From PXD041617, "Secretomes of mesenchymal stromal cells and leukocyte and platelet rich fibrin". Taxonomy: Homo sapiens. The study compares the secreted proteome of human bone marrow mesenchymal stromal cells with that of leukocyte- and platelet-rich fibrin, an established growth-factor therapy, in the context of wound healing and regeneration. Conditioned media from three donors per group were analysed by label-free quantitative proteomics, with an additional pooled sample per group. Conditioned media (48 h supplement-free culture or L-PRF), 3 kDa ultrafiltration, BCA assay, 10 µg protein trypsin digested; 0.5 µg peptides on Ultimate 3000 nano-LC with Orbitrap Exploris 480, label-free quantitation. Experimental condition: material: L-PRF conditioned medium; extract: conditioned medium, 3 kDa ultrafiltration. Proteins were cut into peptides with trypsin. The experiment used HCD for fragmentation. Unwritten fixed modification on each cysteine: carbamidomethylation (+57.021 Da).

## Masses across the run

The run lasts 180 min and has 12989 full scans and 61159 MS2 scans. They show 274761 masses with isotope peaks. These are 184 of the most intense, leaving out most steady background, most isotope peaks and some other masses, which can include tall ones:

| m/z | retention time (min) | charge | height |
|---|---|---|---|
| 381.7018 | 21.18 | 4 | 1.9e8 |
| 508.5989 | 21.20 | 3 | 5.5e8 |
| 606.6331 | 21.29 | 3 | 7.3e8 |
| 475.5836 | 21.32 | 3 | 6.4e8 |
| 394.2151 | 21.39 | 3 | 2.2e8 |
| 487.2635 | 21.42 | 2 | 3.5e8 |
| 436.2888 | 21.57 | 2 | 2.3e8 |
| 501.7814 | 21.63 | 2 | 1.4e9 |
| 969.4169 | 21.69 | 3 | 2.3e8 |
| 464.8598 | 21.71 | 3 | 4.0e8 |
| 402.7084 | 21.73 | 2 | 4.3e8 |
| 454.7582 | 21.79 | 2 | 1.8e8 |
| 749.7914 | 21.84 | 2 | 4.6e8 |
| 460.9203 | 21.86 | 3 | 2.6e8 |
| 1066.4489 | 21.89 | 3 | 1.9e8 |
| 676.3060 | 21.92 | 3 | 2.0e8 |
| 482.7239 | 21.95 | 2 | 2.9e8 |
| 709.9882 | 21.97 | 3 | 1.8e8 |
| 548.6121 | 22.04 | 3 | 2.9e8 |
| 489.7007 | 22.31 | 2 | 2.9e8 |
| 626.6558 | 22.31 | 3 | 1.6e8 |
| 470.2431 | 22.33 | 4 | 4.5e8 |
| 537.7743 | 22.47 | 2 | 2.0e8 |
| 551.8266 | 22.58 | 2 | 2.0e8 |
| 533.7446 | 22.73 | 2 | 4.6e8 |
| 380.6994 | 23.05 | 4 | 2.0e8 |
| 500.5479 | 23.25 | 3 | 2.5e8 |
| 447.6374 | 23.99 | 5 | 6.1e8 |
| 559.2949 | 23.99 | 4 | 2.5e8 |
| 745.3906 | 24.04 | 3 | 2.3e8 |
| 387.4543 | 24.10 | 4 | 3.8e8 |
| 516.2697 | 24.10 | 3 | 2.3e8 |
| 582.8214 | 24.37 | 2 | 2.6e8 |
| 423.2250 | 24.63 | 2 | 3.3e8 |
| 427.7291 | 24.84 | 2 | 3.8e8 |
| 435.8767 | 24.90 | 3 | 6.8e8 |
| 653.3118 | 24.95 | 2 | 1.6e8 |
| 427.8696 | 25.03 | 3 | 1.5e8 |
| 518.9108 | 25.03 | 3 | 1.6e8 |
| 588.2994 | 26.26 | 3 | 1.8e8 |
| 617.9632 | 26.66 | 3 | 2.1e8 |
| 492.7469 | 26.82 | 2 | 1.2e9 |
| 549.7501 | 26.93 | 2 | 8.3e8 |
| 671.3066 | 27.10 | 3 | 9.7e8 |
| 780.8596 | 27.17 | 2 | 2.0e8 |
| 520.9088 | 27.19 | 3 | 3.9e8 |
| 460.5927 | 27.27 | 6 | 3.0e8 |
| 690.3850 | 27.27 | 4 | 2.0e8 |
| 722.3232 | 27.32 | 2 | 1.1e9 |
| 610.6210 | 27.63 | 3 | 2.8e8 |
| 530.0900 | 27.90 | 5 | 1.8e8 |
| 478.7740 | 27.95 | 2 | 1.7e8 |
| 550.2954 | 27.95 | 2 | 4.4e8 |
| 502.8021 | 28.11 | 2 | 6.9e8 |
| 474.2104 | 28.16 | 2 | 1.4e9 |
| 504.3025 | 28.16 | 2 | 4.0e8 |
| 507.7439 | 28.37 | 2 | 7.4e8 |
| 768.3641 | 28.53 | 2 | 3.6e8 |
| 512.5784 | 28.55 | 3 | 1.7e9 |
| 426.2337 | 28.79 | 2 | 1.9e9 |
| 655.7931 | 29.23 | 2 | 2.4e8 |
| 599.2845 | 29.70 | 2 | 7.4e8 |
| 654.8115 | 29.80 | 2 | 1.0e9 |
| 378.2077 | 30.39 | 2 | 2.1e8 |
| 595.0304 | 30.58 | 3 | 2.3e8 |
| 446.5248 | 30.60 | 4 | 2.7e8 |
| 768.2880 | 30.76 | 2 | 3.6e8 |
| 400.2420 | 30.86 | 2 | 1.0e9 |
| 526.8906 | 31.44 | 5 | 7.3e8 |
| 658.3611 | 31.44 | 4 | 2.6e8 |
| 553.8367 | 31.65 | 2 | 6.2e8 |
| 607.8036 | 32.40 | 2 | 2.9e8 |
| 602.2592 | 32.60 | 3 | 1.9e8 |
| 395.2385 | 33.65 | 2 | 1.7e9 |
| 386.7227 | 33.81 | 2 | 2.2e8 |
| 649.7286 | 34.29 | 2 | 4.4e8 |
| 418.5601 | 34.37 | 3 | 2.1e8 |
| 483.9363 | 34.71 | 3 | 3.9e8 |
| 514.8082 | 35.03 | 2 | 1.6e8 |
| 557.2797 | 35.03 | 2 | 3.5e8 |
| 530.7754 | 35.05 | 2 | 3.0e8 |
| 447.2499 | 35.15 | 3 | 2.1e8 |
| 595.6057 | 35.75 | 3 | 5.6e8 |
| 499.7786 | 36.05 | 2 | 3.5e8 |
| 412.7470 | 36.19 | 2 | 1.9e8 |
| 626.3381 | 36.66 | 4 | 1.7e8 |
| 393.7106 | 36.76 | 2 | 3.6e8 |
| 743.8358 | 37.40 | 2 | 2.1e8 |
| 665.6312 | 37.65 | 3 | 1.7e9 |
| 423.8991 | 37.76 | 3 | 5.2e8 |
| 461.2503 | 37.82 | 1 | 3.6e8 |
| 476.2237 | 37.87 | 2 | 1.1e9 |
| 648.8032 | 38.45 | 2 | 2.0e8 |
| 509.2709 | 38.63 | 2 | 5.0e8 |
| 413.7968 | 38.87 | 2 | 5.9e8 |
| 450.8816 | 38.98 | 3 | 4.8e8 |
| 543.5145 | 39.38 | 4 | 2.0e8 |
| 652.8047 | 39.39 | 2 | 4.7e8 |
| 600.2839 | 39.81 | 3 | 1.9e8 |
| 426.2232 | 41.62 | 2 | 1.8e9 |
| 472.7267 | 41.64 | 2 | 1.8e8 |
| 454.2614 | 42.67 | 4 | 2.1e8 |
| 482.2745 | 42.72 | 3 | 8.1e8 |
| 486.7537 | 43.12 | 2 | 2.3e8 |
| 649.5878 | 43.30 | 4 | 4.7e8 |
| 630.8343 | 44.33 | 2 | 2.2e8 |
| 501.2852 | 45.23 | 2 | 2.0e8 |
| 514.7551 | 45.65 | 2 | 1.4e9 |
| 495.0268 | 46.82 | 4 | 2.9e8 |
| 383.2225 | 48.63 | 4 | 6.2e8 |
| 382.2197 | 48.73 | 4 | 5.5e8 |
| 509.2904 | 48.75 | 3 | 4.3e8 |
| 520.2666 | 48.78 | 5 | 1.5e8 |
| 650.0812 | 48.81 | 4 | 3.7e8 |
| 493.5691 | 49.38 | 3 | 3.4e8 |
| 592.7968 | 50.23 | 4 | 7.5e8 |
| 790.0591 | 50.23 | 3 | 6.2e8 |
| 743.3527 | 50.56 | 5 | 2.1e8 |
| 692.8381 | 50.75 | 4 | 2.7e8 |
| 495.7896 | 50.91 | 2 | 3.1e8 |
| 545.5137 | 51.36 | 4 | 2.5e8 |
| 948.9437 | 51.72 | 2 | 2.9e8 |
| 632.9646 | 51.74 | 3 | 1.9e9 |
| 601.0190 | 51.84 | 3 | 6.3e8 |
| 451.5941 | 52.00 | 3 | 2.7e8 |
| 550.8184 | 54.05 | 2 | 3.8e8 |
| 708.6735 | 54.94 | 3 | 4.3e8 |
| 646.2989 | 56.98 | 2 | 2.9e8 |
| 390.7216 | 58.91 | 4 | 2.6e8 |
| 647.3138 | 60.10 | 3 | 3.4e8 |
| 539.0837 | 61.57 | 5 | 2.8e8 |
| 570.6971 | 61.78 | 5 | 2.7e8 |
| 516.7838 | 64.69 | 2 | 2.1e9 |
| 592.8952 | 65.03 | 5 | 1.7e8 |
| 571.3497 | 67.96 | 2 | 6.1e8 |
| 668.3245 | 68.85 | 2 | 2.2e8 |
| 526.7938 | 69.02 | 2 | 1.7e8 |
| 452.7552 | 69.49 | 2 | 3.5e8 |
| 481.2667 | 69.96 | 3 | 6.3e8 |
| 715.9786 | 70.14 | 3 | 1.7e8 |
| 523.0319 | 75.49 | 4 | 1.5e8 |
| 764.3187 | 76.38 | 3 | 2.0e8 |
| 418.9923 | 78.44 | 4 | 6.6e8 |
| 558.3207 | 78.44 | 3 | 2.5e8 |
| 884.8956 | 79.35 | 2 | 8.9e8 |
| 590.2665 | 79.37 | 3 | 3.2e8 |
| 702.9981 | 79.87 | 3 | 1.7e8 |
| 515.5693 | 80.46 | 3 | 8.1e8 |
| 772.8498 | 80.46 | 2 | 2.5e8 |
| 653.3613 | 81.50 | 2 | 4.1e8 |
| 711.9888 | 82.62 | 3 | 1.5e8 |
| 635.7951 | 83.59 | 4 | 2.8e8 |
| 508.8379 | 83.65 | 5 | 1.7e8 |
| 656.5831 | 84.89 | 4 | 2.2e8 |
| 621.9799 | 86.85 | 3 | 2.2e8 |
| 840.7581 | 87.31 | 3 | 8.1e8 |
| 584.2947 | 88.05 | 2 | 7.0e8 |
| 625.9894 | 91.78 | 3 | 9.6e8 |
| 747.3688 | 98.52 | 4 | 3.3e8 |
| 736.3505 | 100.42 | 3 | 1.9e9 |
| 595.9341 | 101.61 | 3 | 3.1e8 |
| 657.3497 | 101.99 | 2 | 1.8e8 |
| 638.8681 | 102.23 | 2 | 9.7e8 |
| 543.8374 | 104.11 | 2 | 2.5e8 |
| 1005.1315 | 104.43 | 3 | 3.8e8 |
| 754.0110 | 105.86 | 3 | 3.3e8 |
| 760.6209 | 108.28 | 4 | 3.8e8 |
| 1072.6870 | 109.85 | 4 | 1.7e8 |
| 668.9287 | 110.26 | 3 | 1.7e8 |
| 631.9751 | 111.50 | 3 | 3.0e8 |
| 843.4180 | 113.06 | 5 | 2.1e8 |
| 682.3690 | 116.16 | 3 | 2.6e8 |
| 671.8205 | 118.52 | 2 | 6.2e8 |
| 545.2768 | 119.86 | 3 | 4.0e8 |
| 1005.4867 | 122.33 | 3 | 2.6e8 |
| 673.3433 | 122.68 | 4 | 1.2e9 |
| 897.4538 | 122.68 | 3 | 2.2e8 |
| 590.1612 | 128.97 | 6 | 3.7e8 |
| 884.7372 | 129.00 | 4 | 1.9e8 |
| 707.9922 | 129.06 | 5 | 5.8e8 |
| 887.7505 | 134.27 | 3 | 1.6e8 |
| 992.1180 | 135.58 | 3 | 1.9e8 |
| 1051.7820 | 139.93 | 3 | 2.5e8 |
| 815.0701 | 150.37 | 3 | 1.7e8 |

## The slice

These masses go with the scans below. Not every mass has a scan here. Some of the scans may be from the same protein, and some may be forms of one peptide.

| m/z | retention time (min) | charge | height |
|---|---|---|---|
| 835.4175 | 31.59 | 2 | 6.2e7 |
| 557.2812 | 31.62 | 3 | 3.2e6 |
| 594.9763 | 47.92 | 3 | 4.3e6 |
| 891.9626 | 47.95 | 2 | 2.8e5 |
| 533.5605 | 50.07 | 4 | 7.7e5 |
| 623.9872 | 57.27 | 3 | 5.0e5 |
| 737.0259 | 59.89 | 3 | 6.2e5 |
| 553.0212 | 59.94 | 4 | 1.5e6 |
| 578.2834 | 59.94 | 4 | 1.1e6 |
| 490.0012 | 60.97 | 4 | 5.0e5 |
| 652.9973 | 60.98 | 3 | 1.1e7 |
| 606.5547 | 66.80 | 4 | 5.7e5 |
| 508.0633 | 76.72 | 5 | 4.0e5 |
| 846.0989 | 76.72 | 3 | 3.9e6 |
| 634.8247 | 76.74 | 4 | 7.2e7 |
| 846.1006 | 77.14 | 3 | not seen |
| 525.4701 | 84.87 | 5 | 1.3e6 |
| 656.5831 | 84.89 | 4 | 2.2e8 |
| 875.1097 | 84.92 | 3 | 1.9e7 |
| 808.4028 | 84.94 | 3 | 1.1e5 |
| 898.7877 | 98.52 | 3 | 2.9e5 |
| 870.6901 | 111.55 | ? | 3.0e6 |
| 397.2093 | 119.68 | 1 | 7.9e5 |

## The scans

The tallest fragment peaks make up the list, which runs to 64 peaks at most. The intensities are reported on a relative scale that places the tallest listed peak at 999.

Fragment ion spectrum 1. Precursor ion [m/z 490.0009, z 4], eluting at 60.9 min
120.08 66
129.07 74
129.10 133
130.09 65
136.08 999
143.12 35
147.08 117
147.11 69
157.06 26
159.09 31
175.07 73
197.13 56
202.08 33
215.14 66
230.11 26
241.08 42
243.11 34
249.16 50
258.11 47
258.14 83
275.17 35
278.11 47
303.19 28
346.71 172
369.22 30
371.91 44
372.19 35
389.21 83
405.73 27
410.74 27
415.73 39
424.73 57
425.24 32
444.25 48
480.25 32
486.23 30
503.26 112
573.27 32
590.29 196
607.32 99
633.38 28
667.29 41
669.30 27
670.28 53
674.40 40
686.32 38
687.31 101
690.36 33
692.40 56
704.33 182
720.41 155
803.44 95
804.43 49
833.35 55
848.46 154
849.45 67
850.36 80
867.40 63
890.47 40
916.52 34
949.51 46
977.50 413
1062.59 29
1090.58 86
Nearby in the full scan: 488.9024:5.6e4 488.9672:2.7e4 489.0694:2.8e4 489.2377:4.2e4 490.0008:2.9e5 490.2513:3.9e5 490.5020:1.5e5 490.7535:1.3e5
Top candidate: SSIRYLQEIYNSNNQK
Est. probability: 0.99
Peak annotations: 136.08 = Imm-Y | 977.50 = b8 | 590.29 = y5 | 704.33 = y6 | 720.41 = b6 | 848.46 = b7 | 129.10 = y1-18 | 147.08 = a2 | 503.26 = y4 | 687.31 = y6-17 | 607.32 = b5 | 1090.58 = b9 | 258.14 = y2-17 | 389.21 = y3 | 850.36 = y7-17 | 175.07 = b2 | 147.11 = y1 | 130.09 = y1-17 | 867.40 = y7 | 424.73 = b7^2 | 444.25 = b4 | 278.11 = int YN | 258.11 = int QE | 949.51 = a8 | 415.73 = b7-18^2 | 686.32 = y6-18 | 372.19 = y3-17 | 275.17 = y2 | 243.11 = int NQ | 202.08 = int NS | 480.25 = b8-18^2 | 486.23 = y4-17 | 1062.59 = a9 | 230.11 = int QE-28 | 157.06 = b2-18

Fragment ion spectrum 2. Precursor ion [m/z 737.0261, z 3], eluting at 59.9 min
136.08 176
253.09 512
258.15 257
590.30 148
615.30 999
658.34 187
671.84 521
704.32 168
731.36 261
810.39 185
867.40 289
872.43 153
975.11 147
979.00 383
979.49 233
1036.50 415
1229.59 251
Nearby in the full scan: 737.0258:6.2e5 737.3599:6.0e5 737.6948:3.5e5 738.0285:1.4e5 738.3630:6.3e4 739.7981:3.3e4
Compared with scan 1, the neutral mass is about 252.08 Da heavier. Recurring here: scan 1's y5, y6 and y7. Shifted by that mass: that scan's b8 to 1229.59 (b10 here).
Top candidate: HDSSIRYLQEIYNSNNQK
Est. probability: 0.90
Peak annotations: 615.30 = b10^2 | 671.84 = b11^2 | 253.09 = b2 | 1036.50 = y17^2 | 979.00 = y16^2 | 867.40 = y7 | 731.36 = prec-17^3 | 258.15 = y2-17 | 1229.59 = b10 | 810.39 = b13^2 | 136.08 = Imm-Y | 704.32 = y6 | 590.30 = y5

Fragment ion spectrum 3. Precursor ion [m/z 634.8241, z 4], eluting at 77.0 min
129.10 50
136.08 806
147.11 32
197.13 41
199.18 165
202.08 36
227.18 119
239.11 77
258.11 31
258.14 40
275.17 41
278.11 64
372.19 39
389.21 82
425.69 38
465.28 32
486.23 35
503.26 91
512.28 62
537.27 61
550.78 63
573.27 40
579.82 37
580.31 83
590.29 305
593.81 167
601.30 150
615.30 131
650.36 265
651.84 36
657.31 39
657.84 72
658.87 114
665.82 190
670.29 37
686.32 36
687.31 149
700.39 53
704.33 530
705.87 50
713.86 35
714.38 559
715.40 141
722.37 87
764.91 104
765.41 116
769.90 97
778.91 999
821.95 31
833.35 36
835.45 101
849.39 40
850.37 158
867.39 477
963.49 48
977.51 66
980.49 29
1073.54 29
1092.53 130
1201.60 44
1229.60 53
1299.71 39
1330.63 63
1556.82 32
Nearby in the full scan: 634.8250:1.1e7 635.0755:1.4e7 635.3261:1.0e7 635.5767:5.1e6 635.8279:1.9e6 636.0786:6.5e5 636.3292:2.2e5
Compared with scan 2, the neutral mass is about 327.21 Da heavier. The peaks in common include that scan's y5, y6 and y7. Moved by the same mass, divided by the ion's charge: that scan's b2 to 580.31 (b5 here), b10 to 1556.82 (b13 here), b10^2 to 778.91 (b13^2 here), b11^2 to 835.45 (b14^2 here).
Top candidate: ILTHDSSIRYLQEIYNSNNQK
Est. probability: 0.99
Peak annotations: 778.91 = b13^2 | 136.08 = Imm-Y | 714.38 = b12^2 | 704.33 = y6 | 867.39 = y7 | 590.29 = y5 | 650.36 = b11^2 | 593.81 = b10^2 | 199.18 = a2 | 850.37 = y7-17 | 687.31 = y6-17 | 227.18 = b2 | 835.45 = b14^2 | 769.90 = b13-18^2 | 503.26 = y4 | 580.31 = b5 | 389.21 = y3 | 239.11 = int TH | 278.11 = int YN | 512.28 = b9^2 | 129.10 = y1-18 | 705.87 = b12-17^2 | 275.17 = y2 | 849.39 = y7-18 | 258.14 = y2-17 | 573.27 = y5-17 | 1299.71 = b11 | 372.19 = y3-17 | 425.69 = y7-17^2 | 686.32 = y6-18 | 202.08 = int NS | 486.23 = y4-17 | 1556.82 = b13 | 465.28 = b4 | 147.11 = y1 | 258.11 = int QE | 980.49 = y8

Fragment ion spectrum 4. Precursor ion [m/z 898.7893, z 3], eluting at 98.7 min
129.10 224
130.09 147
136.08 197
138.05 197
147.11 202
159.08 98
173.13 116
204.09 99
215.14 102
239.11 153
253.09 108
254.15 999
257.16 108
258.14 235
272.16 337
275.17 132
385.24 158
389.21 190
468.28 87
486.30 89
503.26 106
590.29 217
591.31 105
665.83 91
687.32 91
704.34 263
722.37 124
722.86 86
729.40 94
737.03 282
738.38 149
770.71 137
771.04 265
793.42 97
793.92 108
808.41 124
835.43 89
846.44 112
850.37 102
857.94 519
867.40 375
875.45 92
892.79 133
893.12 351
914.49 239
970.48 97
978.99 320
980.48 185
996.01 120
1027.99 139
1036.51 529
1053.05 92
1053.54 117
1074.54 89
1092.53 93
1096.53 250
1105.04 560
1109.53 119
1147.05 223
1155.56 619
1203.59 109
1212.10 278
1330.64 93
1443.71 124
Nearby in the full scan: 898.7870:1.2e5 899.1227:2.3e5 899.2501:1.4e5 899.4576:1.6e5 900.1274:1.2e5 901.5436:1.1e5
Compared with scan 3, the neutral mass is about 158.08 Da heavier. Shared peaks include scan 3's y1, y2, y3, y4, y5, y6, y7 and y8. Shifted by that mass, divided by the ion's charge: that scan's b2 to 385.24 (b4 here), b5 to 738.38 (b7 here), b9^2 to 591.31 (b11^2 here), b11^2 to 729.40 (b13^2 here), b12^2 to 793.42 (b14^2 here).
Top candidate: ASILTHDSSIRYLQEIYNSNNQK
Est. probability: 0.99
Peak annotations: 254.15 = b3-18 | 1155.56 = y19^2 | 1105.04 = y18^2 | 1036.51 = y17^2 | 857.94 = b15^2 | 867.40 = y7 | 893.12 = prec-17^3 | 272.16 = b3 | 978.99 = y16^2 | 1212.10 = y20^2 | 704.34 = y6 | 914.49 = b16^2 | 258.14 = y2-17 | 129.10 = y1-18 | 1147.05 = y19-17^2 | 590.29 = y5 | 147.11 = y1 | 136.08 = Imm-Y | 389.21 = y3 | 980.48 = y8 | 385.24 = b4 | 239.11 = int TH | 738.38 = b7 | 130.09 = y1-17 | 1027.99 = y17-17^2 | 892.79 = prec-18^3 | 275.17 = y2 | 808.41 = y20^3 | 996.01 = b17^2 | 1109.53 = y9 | 1203.59 = y20-17^2 | 253.09 = int HD | 257.16 = y2-18 | 503.26 = y4 | 591.31 = b11^2 | 215.14 = int LT | 850.37 = y7-17 | 159.08 = b2 | 793.42 = b14^2 | 970.48 = y16-17^2 | 729.40 = b13^2 | 1053.05 = b18^2 | 687.32 = y6-17 | 835.43 = y13^2 | 468.28 = b5-18

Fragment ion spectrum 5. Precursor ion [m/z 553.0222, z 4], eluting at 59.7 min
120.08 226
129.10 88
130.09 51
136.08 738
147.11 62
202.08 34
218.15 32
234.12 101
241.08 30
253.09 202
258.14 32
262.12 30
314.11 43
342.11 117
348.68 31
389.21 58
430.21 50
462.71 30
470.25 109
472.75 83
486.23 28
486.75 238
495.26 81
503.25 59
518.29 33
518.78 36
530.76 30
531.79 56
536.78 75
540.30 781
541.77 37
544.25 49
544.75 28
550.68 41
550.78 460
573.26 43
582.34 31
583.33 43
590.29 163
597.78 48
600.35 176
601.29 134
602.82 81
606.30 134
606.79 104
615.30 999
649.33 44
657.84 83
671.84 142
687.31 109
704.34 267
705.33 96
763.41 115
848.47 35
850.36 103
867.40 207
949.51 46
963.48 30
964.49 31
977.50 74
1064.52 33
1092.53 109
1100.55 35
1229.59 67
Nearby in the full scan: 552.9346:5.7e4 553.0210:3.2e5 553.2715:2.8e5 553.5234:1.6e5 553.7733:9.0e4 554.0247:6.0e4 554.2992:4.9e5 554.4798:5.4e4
Same neutral mass as scan 2, in a different charge state and at about the same time. Shared peaks include scan 2's b2, b10, b10^2, b11^2, y5, y6 and y7.
Top candidate: HDSSIRYLQEIYNSNNQK
Est. probability: 0.99
Peak annotations: 615.30 = b10^2 | 136.08 = Imm-Y | 550.78 = b9^2 | 704.34 = y6 | 486.75 = b8^2 | 867.40 = y7 | 253.09 = b2 | 590.29 = y5 | 671.84 = b11^2 | 606.30 = b10-18^2 | 687.31 = y6-17 | 606.79 = b10-17^2 | 850.36 = y7-17 | 129.10 = y1-18 | 1229.59 = b10 | 147.11 = y1 | 503.25 = y4 | 389.21 = y3 | 130.09 = y1-17 | 430.21 = b7^2 | 573.26 = y5-17 | 541.77 = b9-18^2 | 1100.55 = b9 | 202.08 = int NS | 258.14 = y2-17 | 348.68 = b6^2 | 486.23 = y4-17

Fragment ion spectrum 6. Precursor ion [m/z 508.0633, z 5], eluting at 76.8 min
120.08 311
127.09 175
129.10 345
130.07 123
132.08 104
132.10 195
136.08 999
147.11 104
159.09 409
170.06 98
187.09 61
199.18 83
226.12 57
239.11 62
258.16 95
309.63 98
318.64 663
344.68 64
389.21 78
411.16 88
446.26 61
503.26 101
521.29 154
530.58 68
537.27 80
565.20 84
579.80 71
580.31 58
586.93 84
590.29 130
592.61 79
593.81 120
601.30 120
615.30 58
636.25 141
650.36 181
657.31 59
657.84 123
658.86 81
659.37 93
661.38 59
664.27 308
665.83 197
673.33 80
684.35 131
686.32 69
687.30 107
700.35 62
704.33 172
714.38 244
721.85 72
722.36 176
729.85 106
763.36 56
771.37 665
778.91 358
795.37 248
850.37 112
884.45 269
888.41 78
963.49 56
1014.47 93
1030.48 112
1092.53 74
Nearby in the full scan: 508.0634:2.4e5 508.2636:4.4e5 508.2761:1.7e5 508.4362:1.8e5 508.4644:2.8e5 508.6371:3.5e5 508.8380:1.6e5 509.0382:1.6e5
The same neutral mass as scan 3, in a different charge state and at about the same time. The peaks in common include scan 3's b11^2, b12^2, b13^2, y1, y3, y4, y5 and y6.
Top candidate: ILTHDSSIRYLQEIYNSNNQK
Est. probability: 0.99
Peak annotations: 136.08 = Imm-Y | 778.91 = b13^2 | 129.10 = y1-18 | 714.38 = b12^2 | 650.36 = b11^2 | 704.33 = y6 | 590.29 = y5 | 593.81 = b10^2 | 850.37 = y7-17 | 687.30 = y6-17 | 147.11 = y1 | 503.26 = y4 | 199.18 = a2 | 389.21 = y3 | 686.32 = y6-18 | 580.31 = b5

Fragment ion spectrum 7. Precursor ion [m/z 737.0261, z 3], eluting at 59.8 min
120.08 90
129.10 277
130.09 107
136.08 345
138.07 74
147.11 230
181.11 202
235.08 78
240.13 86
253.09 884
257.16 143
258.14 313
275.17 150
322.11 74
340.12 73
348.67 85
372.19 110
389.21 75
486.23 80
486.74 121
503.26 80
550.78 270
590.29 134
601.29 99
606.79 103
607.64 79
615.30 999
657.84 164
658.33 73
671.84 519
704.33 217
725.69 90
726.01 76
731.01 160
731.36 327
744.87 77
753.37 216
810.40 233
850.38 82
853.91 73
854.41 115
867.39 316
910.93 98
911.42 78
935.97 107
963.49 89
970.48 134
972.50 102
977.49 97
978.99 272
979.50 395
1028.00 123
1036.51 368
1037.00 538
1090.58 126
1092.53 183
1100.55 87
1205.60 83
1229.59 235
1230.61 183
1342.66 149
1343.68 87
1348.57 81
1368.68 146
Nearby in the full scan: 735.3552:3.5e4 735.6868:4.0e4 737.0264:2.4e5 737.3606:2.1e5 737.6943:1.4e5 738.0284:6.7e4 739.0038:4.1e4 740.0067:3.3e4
The same precursor as scan 2 and at about the same time. The peaks in common include scan 2's b10^2, b11^2, b13^2, y5, y6, y7, y16^2 and y17^2.
Top candidate: HDSSIRYLQEIYNSNNQK
Est. probability: 0.99
Peak annotations: 615.30 = b10^2 | 253.09 = b2 | 1037.00 = y17^2 M+1 | 671.84 = b11^2 | 979.50 = y16^2 M+1 | 1036.51 = y17^2 | 136.08 = Imm-Y | 731.36 = prec-17^3 | 867.39 = y7 | 258.14 = y2-17 | 129.10 = y1-18 | 978.99 = y16^2 | 550.78 = b9^2 | 1229.59 = b10 | 810.40 = b13^2 | 147.11 = y1 | 704.33 = y6 | 753.37 = b12^2 | 731.01 = prec-18^3 | 275.17 = y2 | 1342.66 = b11 | 257.16 = y2-18 | 590.29 = y5 | 970.48 = y16-17^2 | 1028.00 = y17-17^2 | 486.74 = b8^2 | 854.41 = b14^2 M+1 | 372.19 = y3-17 | 130.09 = y1-17 | 606.79 = b10-17^2 | 972.50 = b8 | 910.93 = b15^2 | 1100.55 = b9 | 348.67 = b6^2 | 486.23 = y4-17 | 503.26 = y4 | 235.08 = b2-18 | 744.87 = b12-17^2 | 389.21 = y3 | 322.11 = b3-18 | 853.91 = b14^2 | 340.12 = b3

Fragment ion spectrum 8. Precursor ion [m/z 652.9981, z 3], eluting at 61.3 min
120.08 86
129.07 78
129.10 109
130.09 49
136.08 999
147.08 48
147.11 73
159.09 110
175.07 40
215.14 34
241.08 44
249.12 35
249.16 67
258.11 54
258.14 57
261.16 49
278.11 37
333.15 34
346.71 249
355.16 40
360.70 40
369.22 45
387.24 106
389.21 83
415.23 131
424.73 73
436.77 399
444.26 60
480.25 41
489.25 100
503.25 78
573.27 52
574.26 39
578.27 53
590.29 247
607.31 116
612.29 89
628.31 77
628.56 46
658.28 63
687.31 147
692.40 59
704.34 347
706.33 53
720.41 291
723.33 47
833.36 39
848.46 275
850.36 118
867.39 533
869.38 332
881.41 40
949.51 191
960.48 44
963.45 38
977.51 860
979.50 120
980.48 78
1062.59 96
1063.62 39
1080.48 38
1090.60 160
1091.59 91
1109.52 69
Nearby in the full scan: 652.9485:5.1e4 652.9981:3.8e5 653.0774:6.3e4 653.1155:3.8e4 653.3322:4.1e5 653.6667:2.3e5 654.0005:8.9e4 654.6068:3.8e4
Same neutral mass as scan 1, in a different charge state and at about the same time. Recurring here: that scan's b8, b9, y1, y3, y4, y5, y6 and y7.
Top candidate: SSIRYLQEIYNSNNQK
Est. probability: 0.99
Peak annotations: 136.08 = Imm-Y | 977.51 = b8 | 867.39 = y7 | 704.34 = y6 | 720.41 = b6 | 848.46 = b7 | 590.29 = y5 | 949.51 = a8 | 1090.60 = b9 | 687.31 = y6-17 | 850.36 = y7-17 | 607.31 = b5 | 129.10 = y1-18 | 489.25 = b8^2 | 389.21 = y3 | 503.25 = y4 | 980.48 = y8 | 147.11 = y1 | 424.73 = b7^2 | 1109.52 = y9 | 444.26 = b4 | 258.14 = y2-17 | 258.11 = int QE | 573.27 = y5-17 | 130.09 = y1-17 | 147.08 = a2 | 960.48 = b8-17 | 480.25 = b8-18^2 | 360.70 = b6^2 | 175.07 = b2 | 963.45 = y8-17 | 278.11 = int YN

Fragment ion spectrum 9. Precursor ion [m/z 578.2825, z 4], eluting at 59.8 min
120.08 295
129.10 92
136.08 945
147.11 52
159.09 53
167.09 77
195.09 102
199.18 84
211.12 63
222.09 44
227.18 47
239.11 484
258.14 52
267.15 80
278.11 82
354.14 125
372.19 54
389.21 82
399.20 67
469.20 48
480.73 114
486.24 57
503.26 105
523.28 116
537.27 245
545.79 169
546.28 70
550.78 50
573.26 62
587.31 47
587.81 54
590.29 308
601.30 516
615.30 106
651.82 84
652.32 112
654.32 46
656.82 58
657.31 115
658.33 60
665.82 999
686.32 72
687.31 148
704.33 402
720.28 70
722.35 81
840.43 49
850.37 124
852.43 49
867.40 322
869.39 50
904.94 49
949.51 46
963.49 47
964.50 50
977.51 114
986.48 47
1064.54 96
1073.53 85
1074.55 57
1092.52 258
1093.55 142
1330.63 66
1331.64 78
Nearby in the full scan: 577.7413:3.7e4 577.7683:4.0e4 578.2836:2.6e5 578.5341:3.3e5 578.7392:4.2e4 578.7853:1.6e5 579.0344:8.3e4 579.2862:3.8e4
Compared with scan 5, this peptide measures about 101.04 Da heavier. The two peak together, so the shorter may have broken off the longer in the ion source. Recurring here: that scan's y1, y3, y4, y5, y6 and y7. Moved by the same mass, divided by the ion's charge: that scan's b2 to 354.14 (b3 here), b6^2 to 399.20 (b7^2 here), b7^2 to 480.73 (b8^2 here), b8^2 to 537.27 (b9^2 here), b9^2 to 601.30 (b10^2 here).
Top candidate: THDSSIRYLQEIYNSNNQK
Est. probability: 0.99
Peak annotations: 665.82 = b11^2 | 136.08 = Imm-Y | 601.30 = b10^2 | 239.11 = b2 | 704.33 = y6 | 867.40 = y7 | 590.29 = y5 | 537.27 = b9^2 | 687.31 = y6-17 | 354.14 = b3 | 850.37 = y7-17 | 657.31 = b11-17^2 | 480.73 = b8^2 | 503.26 = y4 | 129.10 = y1-18 | 1073.53 = b9 | 278.11 = int YN | 389.21 = y3 | 1331.64 = b11 M+1 | 686.32 = y6-18 | 399.20 = b7^2 | 1330.63 = b11 | 211.12 = a2 | 573.26 = y5-17 | 656.82 = b11-18^2 | 486.24 = y4-17 | 372.19 = y3-17 | 258.14 = y2-17 | 147.11 = y1

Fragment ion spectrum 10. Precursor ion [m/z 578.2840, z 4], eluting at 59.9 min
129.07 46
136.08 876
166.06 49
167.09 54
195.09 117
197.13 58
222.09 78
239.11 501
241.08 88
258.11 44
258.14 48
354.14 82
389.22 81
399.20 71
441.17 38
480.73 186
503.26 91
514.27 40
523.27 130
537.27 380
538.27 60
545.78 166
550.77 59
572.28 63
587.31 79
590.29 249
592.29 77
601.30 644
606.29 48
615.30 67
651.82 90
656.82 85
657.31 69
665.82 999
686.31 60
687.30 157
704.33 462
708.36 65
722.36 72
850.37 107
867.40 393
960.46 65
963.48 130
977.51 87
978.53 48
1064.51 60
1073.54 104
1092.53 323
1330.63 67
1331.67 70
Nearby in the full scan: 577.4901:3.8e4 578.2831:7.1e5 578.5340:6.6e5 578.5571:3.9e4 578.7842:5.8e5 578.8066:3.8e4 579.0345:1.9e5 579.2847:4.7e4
Same precursor as scan 9 and at about the same time. Shared peaks include scan 9's b10^2, b11, b11^2, y3, y4, y5, y6 and y7.
Top candidate: THDSSIRYLQEIYNSNNQK
Est. probability: 0.99
Peak annotations: 665.82 = b11^2 | 136.08 = Imm-Y | 601.30 = b10^2 | 239.11 = b2 | 704.33 = y6 | 867.40 = y7 | 537.27 = b9^2 | 590.29 = y5 | 480.73 = b8^2 | 687.30 = y6-17 | 850.37 = y7-17 | 1073.54 = b9 | 503.26 = y4 | 656.82 = b11-18^2 | 354.14 = b3 | 389.22 = y3 | 722.36 = b12^2 | 399.20 = b7^2 | 657.31 = b11-17^2 | 1330.63 = b11 | 960.46 = b8 | 572.28 = y5-18 | 258.14 = y2-17 | 258.11 = int QE | 441.17 = b4

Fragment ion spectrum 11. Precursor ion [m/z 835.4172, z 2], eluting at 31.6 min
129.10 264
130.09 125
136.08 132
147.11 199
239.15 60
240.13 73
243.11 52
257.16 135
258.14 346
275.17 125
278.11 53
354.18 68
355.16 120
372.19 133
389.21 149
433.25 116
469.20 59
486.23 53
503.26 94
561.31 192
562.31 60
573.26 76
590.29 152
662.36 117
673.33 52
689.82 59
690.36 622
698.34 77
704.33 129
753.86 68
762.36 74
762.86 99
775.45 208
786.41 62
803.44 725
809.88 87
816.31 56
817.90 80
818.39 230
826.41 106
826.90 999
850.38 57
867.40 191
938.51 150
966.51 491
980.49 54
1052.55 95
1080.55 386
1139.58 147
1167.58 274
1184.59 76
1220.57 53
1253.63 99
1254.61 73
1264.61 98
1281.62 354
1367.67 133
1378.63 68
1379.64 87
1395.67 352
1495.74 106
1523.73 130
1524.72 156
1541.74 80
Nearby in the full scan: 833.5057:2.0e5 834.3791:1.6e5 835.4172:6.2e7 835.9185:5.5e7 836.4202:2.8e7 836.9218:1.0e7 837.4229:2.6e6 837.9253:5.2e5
Against scan 8, this peptide measures about 287.15 Da lighter. Recurring here: scan 8's y1, y3, y4, y5, y6, y7 and y8. Moved by the same mass: that scan's b6 to 433.25 (b3 here), b7 to 561.31 (b4 here), b8 to 690.36 (b5 here), b9 to 803.44 (b6 here).
Top candidate: RYLQEIYNSNNQK
Est. probability: 0.99
Peak annotations: 826.90 = prec-17^2 | 803.44 = b6 | 690.36 = b5 | 966.51 = b7 | 1080.55 = b8 | 1281.62 = b10 | 1395.67 = b11 | 258.14 = y2-17 | 1167.58 = b9 | 129.10 = y1-18 | 775.45 = a6 | 147.11 = y1 | 561.31 = b4 | 867.40 = y7 | 590.29 = y5 | 938.51 = a7 | 389.21 = y3 | 1139.58 = a9 | 257.16 = y2-18 | 1367.67 = a11 | 372.19 = y3-17 | 136.08 = Imm-Y | 1523.73 = b12 | 704.33 = y6 | 130.09 = y1-17 | 275.17 = y2 | 662.36 = a5 | 433.25 = b3 | 1495.74 = y12-18 | 826.41 = prec-18^2 | 1253.63 = a10 | 762.86 = b12^2 M+1 | 1264.61 = b10-17 | 1052.55 = a8 | 503.26 = y4 | 1379.64 = b11-17 M+1 | 698.34 = b11^2 | 573.26 = y5-17 | 762.36 = b12^2 | 1378.63 = b11-17 | 753.86 = b12-17^2 | 786.41 = b6-17 | 689.82 = b11-17^2 | 850.38 = y7-17 | 980.49 = y8 | 1220.57 = y10-17 | 278.11 = int YN | 486.23 = y4-17 | 673.33 = b5-17 | 243.11 = int NQ

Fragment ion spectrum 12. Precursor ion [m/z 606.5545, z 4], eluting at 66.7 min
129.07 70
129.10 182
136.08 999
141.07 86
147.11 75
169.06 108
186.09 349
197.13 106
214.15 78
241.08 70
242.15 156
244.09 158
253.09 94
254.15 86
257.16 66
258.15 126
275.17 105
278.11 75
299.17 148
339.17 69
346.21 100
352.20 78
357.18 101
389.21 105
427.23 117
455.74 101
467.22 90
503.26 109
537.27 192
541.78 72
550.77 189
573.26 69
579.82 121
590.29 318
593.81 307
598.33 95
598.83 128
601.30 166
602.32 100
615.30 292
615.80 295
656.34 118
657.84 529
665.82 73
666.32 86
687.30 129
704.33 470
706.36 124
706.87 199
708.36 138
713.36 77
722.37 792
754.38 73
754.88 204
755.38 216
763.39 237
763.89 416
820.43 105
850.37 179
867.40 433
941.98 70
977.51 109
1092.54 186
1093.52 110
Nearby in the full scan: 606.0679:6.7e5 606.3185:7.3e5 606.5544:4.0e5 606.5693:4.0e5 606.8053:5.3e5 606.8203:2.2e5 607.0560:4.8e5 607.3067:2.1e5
Relative to scan 3, this peptide measures about 113.08 Da lighter. Recurring here: scan 3's y1, y2, y3, y4, y5, y6 and y7. Moved by the same mass, divided by the ion's charge: that scan's b4 to 352.20 (b3 here), b5 to 467.22 (b4 here), b9^2 to 455.74 (b8^2 here), b10^2 to 537.27 (b9^2 here), b11^2 to 593.81 (b10^2 here).
Top candidate: LTHDSSIRYLQEIYNSNNQK
Est. probability: 0.99
Peak annotations: 136.08 = Imm-Y | 722.37 = b12^2 | 657.84 = b11^2 | 704.33 = y6 | 867.40 = y7 | 590.29 = y5 | 593.81 = b10^2 | 537.27 = b9^2 | 129.10 = y1-18 | 850.37 = y7-17 | 242.15 = int LQ | 687.30 = y6-17 | 258.15 = y2-17 | 503.26 = y4 | 197.13 = b2-18 | 275.17 = y2 | 389.21 = y3 | 455.74 = b8^2 | 253.09 = int HD | 467.22 = b4 | 352.20 = b3 | 214.15 = int LQ-28 | 713.36 = b12-18^2 | 278.11 = int YN | 147.11 = y1 | 754.38 = b7 | 573.26 = y5-17 | 257.16 = y2-18

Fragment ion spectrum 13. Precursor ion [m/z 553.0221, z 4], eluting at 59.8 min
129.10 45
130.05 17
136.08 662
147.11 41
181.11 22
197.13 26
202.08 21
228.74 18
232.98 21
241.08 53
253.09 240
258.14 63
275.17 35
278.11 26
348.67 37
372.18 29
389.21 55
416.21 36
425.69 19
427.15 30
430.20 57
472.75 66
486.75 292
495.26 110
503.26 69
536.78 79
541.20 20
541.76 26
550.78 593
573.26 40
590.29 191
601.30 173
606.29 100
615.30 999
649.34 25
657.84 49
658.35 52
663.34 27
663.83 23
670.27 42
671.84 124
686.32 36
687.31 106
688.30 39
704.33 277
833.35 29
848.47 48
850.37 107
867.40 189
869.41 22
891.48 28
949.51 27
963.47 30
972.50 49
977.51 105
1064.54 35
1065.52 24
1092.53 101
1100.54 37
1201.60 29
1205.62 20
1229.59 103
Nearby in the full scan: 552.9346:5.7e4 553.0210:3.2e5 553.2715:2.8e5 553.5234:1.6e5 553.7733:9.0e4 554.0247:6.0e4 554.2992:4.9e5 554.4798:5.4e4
The same precursor as scan 5 and at about the same time. The peaks in common include that scan's b10^2, b11^2, y1, y3, y4, y5, y6 and y7.
Top candidate: HDSSIRYLQEIYNSNNQK
Est. probability: 0.99
Peak annotations: 615.30 = b10^2 | 136.08 = Imm-Y | 550.78 = b9^2 | 486.75 = b8^2 | 704.33 = y6 | 253.09 = b2 | 590.29 = y5 | 867.40 = y7 | 671.84 = b11^2 | 850.37 = y7-17 | 687.31 = y6-17 | 1229.59 = b10 | 606.29 = b10-18^2 | 503.26 = y4 | 258.14 = y2-17 | 430.20 = b7^2 | 389.21 = y3 | 972.50 = b8 | 129.10 = y1-18 | 147.11 = y1 | 573.26 = y5-17 | 1100.54 = b9 | 348.67 = b6^2 | 686.32 = y6-18 | 275.17 = y2 | 1201.60 = a10 | 372.18 = y3-17 | 278.11 = int YN | 202.08 = int NS | 425.69 = y7-17^2

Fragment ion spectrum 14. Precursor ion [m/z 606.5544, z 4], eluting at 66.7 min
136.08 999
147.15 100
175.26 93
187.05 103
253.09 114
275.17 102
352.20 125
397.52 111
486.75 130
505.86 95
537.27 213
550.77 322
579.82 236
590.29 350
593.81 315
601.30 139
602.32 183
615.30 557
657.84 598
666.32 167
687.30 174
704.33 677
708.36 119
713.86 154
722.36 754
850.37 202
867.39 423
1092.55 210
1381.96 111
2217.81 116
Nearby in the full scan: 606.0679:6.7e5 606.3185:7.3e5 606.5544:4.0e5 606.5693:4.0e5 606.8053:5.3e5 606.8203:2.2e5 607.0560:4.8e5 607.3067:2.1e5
The same precursor as scan 12 and at about the same time. The peaks in common include scan 12's b9^2, b10^2, b11^2, b12^2, y2, y5, y6 and y7.
Top candidate: LTHDSSIRYLQEIYNSNNQK
Est. probability: 0.90
Peak annotations: 136.08 = Imm-Y | 722.36 = b12^2 | 704.33 = y6 | 657.84 = b11^2 | 867.39 = y7 | 590.29 = y5 | 593.81 = b10^2 | 537.27 = b9^2 | 850.37 = y7-17 | 687.30 = y6-17 | 713.86 = b12-17^2 | 352.20 = b3 | 275.17 = y2

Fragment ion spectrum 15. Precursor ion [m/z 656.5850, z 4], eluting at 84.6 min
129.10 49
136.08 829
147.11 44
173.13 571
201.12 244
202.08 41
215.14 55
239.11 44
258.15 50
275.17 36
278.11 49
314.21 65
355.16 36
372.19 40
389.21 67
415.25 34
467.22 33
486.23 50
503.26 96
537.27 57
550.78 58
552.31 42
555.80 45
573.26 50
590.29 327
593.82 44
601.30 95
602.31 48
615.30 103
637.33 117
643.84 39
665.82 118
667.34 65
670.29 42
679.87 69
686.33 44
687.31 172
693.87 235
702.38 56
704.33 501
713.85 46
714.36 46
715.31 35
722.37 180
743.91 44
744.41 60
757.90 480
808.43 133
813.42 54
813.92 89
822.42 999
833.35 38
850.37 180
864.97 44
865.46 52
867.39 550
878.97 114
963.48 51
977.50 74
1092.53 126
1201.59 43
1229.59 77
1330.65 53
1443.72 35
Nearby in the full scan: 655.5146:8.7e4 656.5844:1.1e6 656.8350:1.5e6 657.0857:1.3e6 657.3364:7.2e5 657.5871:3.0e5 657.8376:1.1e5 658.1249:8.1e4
Against scan 4, this peptide measures about 71.04 Da lighter. Shared peaks include that scan's y1, y2, y3, y4, y5, y6 and y7. Shifted by that mass, divided by the ion's charge: that scan's b3 to 201.12 (b2 here), b4 to 314.21 (b3 here), b7 to 667.34 (b6 here), b11^2 to 555.80 (b10^2 here), b13^2 to 693.87 (b12^2 here).
Top candidate: SILTHDSSIRYLQEIYNSNNQK
Est. probability: 0.99
Peak annotations: 822.42 = b14^2 | 136.08 = Imm-Y | 173.13 = a2 | 867.39 = y7 | 704.33 = y6 | 757.90 = b13^2 | 590.29 = y5 | 201.12 = b2 | 693.87 = b12^2 | 850.37 = y7-17 | 687.31 = y6-17 | 637.33 = b11^2 | 878.97 = b15^2 | 503.26 = y4 | 813.92 = b14-17^2 | 389.21 = y3 | 314.21 = b3 | 667.34 = b6 | 215.14 = int LT | 813.42 = b14-18^2 | 258.15 = y2-17 | 486.23 = y4-17 | 573.26 = y5-17 | 129.10 = y1-18 | 278.11 = int YN | 555.80 = b10^2 | 686.33 = y6-18 | 147.11 = y1 | 239.11 = int TH | 552.31 = b5 | 202.08 = int NS | 372.19 = y3-17 | 275.17 = y2 | 415.25 = b4

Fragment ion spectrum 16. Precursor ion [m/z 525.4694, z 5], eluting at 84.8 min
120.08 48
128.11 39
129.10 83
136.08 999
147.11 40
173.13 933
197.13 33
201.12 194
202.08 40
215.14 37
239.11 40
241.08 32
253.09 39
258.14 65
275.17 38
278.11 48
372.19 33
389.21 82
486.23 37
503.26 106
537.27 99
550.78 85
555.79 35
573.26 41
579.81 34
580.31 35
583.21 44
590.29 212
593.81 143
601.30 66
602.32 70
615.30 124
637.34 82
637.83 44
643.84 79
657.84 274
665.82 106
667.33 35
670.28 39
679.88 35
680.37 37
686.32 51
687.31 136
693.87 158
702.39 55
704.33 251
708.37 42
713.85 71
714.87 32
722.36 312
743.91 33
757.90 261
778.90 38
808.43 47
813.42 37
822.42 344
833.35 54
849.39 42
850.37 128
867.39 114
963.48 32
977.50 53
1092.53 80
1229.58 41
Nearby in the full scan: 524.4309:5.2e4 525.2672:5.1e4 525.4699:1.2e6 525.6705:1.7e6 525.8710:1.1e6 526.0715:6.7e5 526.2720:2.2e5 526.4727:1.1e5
Same neutral mass as scan 15, in a different charge state and at about the same time. Recurring here: that scan's b14^2, y1, y2, y3, y4, y5, y6 and y7.
Top candidate: SILTHDSSIRYLQEIYNSNNQK
Est. probability: 0.99
Peak annotations: 136.08 = Imm-Y | 173.13 = a2 | 822.42 = b14^2 | 757.90 = b13^2 | 704.33 = y6 | 590.29 = y5 | 201.12 = b2 | 693.87 = b12^2 | 687.31 = y6-17 | 850.37 = y7-17 | 867.39 = y7 | 503.26 = y4 | 129.10 = y1-18 | 389.21 = y3 | 637.34 = b11^2 | 258.14 = y2-17 | 686.32 = y6-18 | 278.11 = int YN | 849.39 = y7-18 | 573.26 = y5-17 | 147.11 = y1 | 202.08 = int NS | 239.11 = int TH | 253.09 = int HD | 275.17 = y2 | 813.42 = b14-18^2 | 215.14 = int LT | 486.23 = y4-17 | 667.33 = b6 | 555.79 = b10^2 | 197.13 = int LT-18 | 372.19 = y3-17

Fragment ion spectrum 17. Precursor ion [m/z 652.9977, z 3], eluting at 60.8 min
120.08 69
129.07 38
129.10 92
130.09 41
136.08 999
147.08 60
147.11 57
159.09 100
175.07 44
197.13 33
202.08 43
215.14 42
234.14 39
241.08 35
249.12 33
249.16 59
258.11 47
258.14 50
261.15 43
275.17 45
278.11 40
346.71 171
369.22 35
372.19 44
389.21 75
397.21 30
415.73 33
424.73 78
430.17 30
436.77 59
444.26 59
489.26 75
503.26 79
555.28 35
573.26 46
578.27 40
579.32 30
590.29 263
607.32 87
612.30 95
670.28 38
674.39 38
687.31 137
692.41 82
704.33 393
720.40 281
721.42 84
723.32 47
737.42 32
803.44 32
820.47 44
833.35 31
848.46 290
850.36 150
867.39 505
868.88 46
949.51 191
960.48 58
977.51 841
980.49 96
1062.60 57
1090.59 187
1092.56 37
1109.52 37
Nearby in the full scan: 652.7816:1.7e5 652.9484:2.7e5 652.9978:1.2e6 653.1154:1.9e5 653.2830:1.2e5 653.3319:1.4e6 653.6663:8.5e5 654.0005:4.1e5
The same precursor as scan 8. The peaks in common include that scan's y1, y3, y4, y5, y6, y7, y8 and y9.
Top candidate: SSIRYLQEIYNSNNQK
Est. probability: 0.99
Peak annotations: 136.08 = Imm-Y | 977.51 = b8 | 867.39 = y7 | 704.33 = y6 | 848.46 = b7 | 720.40 = b6 | 590.29 = y5 | 949.51 = a8 | 1090.59 = b9 | 850.36 = y7-17 | 687.31 = y6-17 | 980.49 = y8 | 129.10 = y1-18 | 607.32 = b5 | 692.41 = a6 | 503.26 = y4 | 424.73 = b7^2 | 389.21 = y3 | 489.26 = b8^2 | 147.08 = a2 | 444.26 = b4 | 960.48 = b8-17 | 147.11 = y1 | 258.14 = y2-17 | 258.11 = int QE | 573.26 = y5-17 | 275.17 = y2 | 820.47 = a7 | 372.19 = y3-17 | 175.07 = b2 | 202.08 = int NS | 130.09 = y1-17 | 278.11 = int YN | 1109.52 = y9 | 415.73 = b7-18^2 | 430.17 = int NSNN

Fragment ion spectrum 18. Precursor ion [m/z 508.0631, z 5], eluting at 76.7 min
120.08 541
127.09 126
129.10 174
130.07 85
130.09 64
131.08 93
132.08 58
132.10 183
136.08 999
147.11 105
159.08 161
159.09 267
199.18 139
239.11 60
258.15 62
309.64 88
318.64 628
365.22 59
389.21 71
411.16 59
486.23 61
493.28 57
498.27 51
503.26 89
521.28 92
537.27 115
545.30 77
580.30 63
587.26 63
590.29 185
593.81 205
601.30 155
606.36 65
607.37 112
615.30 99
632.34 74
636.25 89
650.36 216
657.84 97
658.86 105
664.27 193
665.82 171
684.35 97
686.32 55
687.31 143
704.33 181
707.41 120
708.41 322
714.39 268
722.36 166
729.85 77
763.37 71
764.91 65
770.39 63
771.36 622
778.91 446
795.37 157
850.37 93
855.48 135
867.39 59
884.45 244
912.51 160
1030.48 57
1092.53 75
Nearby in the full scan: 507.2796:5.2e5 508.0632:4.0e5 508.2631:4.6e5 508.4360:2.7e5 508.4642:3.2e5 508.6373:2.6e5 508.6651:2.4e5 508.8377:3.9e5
The same precursor as scan 6 and at about the same time. The peaks in common include that scan's b11^2, b12^2, b13^2, y1, y3, y4, y5 and y6.
Top candidate: ILTHDSSIRYLQEIYNSNNQK
Est. probability: 0.99
Peak annotations: 136.08 = Imm-Y | 778.91 = b13^2 | 714.39 = b12^2 | 650.36 = b11^2 | 593.81 = b10^2 | 590.29 = y5 | 704.33 = y6 | 129.10 = y1-18 | 687.31 = y6-17 | 199.18 = a2 | 147.11 = y1 | 850.37 = y7-17 | 503.26 = y4 | 389.21 = y3 | 130.09 = y1-17 | 770.39 = b13-17^2 | 580.30 = b5 | 258.15 = y2-17 | 486.23 = y4-17 | 867.39 = y7 | 686.32 = y6-18

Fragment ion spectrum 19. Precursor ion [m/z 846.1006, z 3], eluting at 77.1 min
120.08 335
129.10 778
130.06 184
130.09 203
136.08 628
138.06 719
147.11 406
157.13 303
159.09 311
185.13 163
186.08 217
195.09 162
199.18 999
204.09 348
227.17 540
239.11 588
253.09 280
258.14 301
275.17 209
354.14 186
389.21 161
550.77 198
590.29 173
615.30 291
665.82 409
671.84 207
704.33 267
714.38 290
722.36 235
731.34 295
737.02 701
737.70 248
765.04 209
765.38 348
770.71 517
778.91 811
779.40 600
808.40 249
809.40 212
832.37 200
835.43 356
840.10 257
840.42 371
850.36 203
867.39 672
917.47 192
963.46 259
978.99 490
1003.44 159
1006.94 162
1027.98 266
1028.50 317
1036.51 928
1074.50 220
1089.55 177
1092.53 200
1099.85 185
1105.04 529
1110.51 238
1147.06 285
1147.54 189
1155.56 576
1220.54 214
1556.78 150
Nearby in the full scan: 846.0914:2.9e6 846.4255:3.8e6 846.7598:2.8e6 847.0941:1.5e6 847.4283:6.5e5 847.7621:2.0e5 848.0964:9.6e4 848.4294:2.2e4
The same neutral mass as scan 6, at another charge and at about the same time. Recurring here: scan 6's b12^2, b13^2, y1, y3, y5 and y6.
Top candidate: ILTHDSSIRYLQEIYNSNNQK
Est. probability: 0.99
Peak annotations: 199.18 = a2 | 1036.51 = y17^2 | 778.91 = b13^2 | 129.10 = y1-18 | 737.02 = y18^3 | 867.39 = y7 | 136.08 = Imm-Y | 239.11 = int TH | 1155.56 = y19^2 | 227.17 = b2 | 1105.04 = y18^2 | 770.71 = y19^3 | 978.99 = y16^2 | 147.11 = y1 | 840.42 = prec-17^3 | 835.43 = b14^2 | 258.14 = y2-17 | 714.38 = b12^2 | 1147.06 = y19-17^2 | 253.09 = int HD | 704.33 = y6 | 1027.98 = y17-17^2 | 963.46 = y8-17 | 840.10 = prec-18^3 | 808.40 = y20^3 | 1220.54 = y10-17 | 275.17 = y2 | 130.09 = y1-17 | 850.36 = y7-17 | 354.14 = int THD | 590.29 = y5 | 389.21 = y3 | 1556.78 = b13

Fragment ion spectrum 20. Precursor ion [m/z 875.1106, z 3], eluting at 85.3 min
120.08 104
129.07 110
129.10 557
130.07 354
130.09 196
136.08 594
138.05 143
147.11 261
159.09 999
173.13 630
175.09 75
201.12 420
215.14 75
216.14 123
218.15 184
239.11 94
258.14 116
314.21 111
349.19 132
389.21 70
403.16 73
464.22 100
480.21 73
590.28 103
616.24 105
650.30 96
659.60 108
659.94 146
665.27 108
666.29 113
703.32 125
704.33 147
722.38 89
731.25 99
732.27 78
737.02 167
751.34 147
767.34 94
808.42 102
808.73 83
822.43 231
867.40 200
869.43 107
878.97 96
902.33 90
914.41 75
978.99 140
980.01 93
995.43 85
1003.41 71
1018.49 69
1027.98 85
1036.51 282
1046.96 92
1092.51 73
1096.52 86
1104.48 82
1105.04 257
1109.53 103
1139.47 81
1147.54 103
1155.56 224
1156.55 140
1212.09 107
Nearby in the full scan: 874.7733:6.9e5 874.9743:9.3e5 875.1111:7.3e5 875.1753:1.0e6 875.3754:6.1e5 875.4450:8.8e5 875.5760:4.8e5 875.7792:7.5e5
The same neutral mass as scan 16, at another charge and at about the same time. Shared peaks include that scan's b2, b14^2, y1, y3, y5, y6 and y7.
Top candidate: SILTHDSSIRYLQEIYNSNNQK
Est. probability: 0.99
Peak annotations: 173.13 = a2 | 136.08 = Imm-Y | 129.10 = y1-18 | 201.12 = b2 | 1036.51 = y17^2 | 147.11 = y1 | 1105.04 = y18^2 | 822.43 = b14^2 | 1155.56 = y19^2 | 867.40 = y7 | 130.09 = y1-17 | 704.33 = y6 | 978.99 = y16^2 | 258.14 = y2-17 | 314.21 = b3 | 869.43 = prec-17^3 | 1212.09 = y20^2 | 590.28 = y5 | 1109.53 = y9 | 878.97 = b15^2 | 239.11 = int TH | 1096.52 = y18-17^2 | 215.14 = int LT | 389.21 = y3

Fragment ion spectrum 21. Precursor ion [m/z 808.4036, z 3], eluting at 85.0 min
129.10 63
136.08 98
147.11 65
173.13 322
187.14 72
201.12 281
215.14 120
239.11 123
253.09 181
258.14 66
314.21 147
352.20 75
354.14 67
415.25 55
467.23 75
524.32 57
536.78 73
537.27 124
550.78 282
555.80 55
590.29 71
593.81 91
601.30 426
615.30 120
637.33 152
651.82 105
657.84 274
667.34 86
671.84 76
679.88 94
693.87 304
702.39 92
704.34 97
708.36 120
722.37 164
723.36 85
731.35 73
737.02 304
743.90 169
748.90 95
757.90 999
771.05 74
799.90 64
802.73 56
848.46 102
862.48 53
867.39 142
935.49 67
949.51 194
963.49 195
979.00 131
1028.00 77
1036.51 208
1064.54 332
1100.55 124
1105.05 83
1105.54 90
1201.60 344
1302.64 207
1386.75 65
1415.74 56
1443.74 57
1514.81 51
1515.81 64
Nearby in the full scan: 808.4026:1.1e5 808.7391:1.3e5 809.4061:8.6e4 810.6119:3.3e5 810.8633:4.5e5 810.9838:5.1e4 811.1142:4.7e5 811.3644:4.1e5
The same neutral mass as scan 12, in a different charge state, but 18 min later. The peaks in common include that scan's b9^2, b10^2, b11^2, b12^2, y1, y5, y6 and y7.
Top candidate: LTHDSSIRYLQEIYNSNNQK
Est. probability: 0.99
Peak annotations: 737.02 = y18^3 | 657.84 = b11^2 | 1036.51 = y17^2 | 722.37 = b12^2 | 867.39 = y7 | 979.00 = y16^2 | 537.27 = b9^2 | 215.14 = b2 | 136.08 = Imm-Y | 704.34 = y6 | 593.81 = b10^2 | 1105.05 = y18^2 | 1028.00 = y17-17^2 | 352.20 = b3 | 467.23 = b4 | 187.14 = a2 | 590.29 = y5 | 354.14 = int THD | 935.49 = y15^2 | 258.14 = y2-17 | 147.11 = y1 | 129.10 = y1-18 | 1443.74 = b12 | 802.73 = prec-17^3

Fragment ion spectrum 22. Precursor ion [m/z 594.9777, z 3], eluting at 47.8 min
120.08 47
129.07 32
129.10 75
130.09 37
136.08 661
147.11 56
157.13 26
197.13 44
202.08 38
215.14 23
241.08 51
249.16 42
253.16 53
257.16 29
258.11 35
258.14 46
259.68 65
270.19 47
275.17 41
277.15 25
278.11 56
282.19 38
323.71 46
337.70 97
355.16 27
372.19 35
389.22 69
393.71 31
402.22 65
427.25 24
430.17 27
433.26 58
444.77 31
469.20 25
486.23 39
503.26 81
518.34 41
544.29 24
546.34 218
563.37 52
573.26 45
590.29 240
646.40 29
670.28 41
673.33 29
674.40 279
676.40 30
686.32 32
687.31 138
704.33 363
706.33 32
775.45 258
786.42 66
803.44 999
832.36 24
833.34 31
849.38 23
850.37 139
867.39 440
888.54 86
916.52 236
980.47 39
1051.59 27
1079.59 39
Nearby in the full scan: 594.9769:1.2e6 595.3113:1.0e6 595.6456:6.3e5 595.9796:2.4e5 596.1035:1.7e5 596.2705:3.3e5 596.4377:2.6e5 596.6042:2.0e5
Relative to scan 11, the neutral mass is about 113.09 Da heavier. Shared peaks include scan 11's y1, y2, y3, y4, y5, y6, y7 and y8. Shifted by that mass: scan 11's b3 to 546.34 (b4 here), b4 to 674.40 (b5 here), b5 to 803.44 (b6 here), b6 to 916.52 (b7 here), b7 to 1079.59 (b8 here).
Top candidate: IRYLQEIYNSNNQK
Est. probability: 0.99
Peak annotations: 803.44 = b6 | 136.08 = Imm-Y | 867.39 = y7 | 704.33 = y6 | 674.40 = b5 | 775.45 = a6 | 590.29 = y5 | 916.52 = b7 | 546.34 = b4 | 850.37 = y7-17 | 687.31 = y6-17 | 337.70 = b5^2 | 888.54 = a7 | 503.26 = y4 | 129.10 = y1-18 | 389.22 = y3 | 786.42 = b6-17 | 402.22 = b6^2 | 433.26 = b3 | 278.11 = int YN | 147.11 = y1 | 253.16 = b2-17 | 270.19 = b2 | 258.14 = y2-17 | 573.26 = y5-17 | 249.16 = int YL-28 | 518.34 = a4 | 275.17 = y2 | 486.23 = y4-17 | 980.47 = y8 | 1079.59 = b8 | 202.08 = int NS | 130.09 = y1-17 | 258.11 = int QE | 372.19 = y3-17 | 686.32 = y6-18 | 393.71 = b6-17^2 | 257.16 = y2-18 | 646.40 = a5 | 1051.59 = a8 | 430.17 = int NSNN | 277.15 = int YL | 849.38 = y7-18

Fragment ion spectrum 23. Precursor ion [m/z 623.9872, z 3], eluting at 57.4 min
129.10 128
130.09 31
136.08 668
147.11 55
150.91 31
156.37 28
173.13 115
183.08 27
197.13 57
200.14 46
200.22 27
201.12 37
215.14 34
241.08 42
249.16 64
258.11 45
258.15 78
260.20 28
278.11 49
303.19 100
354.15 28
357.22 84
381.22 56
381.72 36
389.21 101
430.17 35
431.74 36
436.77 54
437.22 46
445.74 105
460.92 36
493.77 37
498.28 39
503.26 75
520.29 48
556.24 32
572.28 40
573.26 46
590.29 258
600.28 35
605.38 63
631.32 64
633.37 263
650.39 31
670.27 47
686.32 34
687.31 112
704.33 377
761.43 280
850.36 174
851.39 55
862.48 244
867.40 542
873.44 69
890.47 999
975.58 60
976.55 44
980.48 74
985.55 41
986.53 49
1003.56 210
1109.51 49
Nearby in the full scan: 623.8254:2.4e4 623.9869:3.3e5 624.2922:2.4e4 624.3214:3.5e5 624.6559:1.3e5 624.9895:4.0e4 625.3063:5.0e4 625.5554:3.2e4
Against scan 22, this peptide measures about 87.03 Da heavier. Shared peaks include that scan's y1, y3, y4, y5, y6, y7 and y8. Shifted by that mass, divided by the ion's charge: scan 22's b2 to 357.22 (b3 here), b3 to 520.29 (b4 here), b4 to 633.37 (b5 here), b5 to 761.43 (b6 here), b5^2 to 381.22 (b6^2 here).
Top candidate: SIRYLQEIYNSNNQK
Est. probability: 0.99
Peak annotations: 890.47 = b7 | 136.08 = Imm-Y | 867.40 = y7 | 704.33 = y6 | 761.43 = b6 | 633.37 = b5 | 590.29 = y5 | 862.48 = a7 | 1003.56 = b8 | 850.36 = y7-17 | 129.10 = y1-18 | 173.13 = a2 | 687.31 = y6-17 | 445.74 = b7^2 | 389.21 = y3 | 357.22 = b3 | 258.15 = y2-17 | 503.26 = y4 | 980.48 = y8 | 873.44 = b7-17 | 605.38 = a5 | 381.22 = b6^2 | 147.11 = y1 | 986.53 = b8-17 | 1109.51 = y9 | 278.11 = int YN | 520.29 = b4 | 573.26 = y5-17 | 437.22 = b7-17^2 | 258.11 = int QE | 985.55 = b8-18 | 572.28 = y5-18 | 493.77 = b8-17^2 | 201.12 = b2 | 430.17 = int NSNN | 686.32 = y6-18 | 130.09 = y1-17

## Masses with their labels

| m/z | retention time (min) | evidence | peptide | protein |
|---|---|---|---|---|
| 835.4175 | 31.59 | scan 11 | RYLQEIYNSNNQK | FGG |
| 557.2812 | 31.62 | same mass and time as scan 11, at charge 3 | RYLQEIYNSNNQK | FGG |
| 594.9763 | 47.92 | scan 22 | IRYLQEIYNSNNQK | FGG |
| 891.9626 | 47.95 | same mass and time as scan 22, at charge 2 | IRYLQEIYNSNNQK | FGG |
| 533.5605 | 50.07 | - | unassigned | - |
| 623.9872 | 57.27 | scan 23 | SIRYLQEIYNSNNQK | FGG |
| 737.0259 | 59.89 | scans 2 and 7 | HDSSIRYLQEIYNSNNQK | FGG |
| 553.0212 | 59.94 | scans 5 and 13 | HDSSIRYLQEIYNSNNQK | FGG |
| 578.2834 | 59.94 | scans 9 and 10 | THDSSIRYLQEIYNSNNQK | FGG |
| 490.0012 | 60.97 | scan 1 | SSIRYLQEIYNSNNQK | FGG |
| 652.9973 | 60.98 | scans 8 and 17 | SSIRYLQEIYNSNNQK | FGG |
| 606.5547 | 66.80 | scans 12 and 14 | LTHDSSIRYLQEIYNSNNQK | FGG |
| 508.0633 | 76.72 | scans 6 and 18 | ILTHDSSIRYLQEIYNSNNQK | FGG |
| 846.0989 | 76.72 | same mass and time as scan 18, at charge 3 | ILTHDSSIRYLQEIYNSNNQK | FGG |
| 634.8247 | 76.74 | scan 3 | ILTHDSSIRYLQEIYNSNNQK | FGG |
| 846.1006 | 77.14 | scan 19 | ILTHDSSIRYLQEIYNSNNQK | FGG |
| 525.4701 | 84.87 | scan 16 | SILTHDSSIRYLQEIYNSNNQK | FGG |
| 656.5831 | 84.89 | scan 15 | SILTHDSSIRYLQEIYNSNNQK | FGG |
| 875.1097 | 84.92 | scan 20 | SILTHDSSIRYLQEIYNSNNQK | FGG |
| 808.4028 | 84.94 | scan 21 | LTHDSSIRYLQEIYNSNNQK | FGG |
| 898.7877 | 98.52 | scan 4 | ASILTHDSSIRYLQEIYNSNNQK | FGG |
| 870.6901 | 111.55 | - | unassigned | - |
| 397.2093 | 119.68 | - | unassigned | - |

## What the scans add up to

- Scans 1, 2, 3, 4, 5, 6, 7, 8, 9, 10, 11, 12, 13, 14, 15, 16, 17, 18, 19, 20, 21, 22 and 23: 10 peptides of Fibrinogen gamma chain (FGG, P02679). These scans cover residues 124-146 of its 453 residues.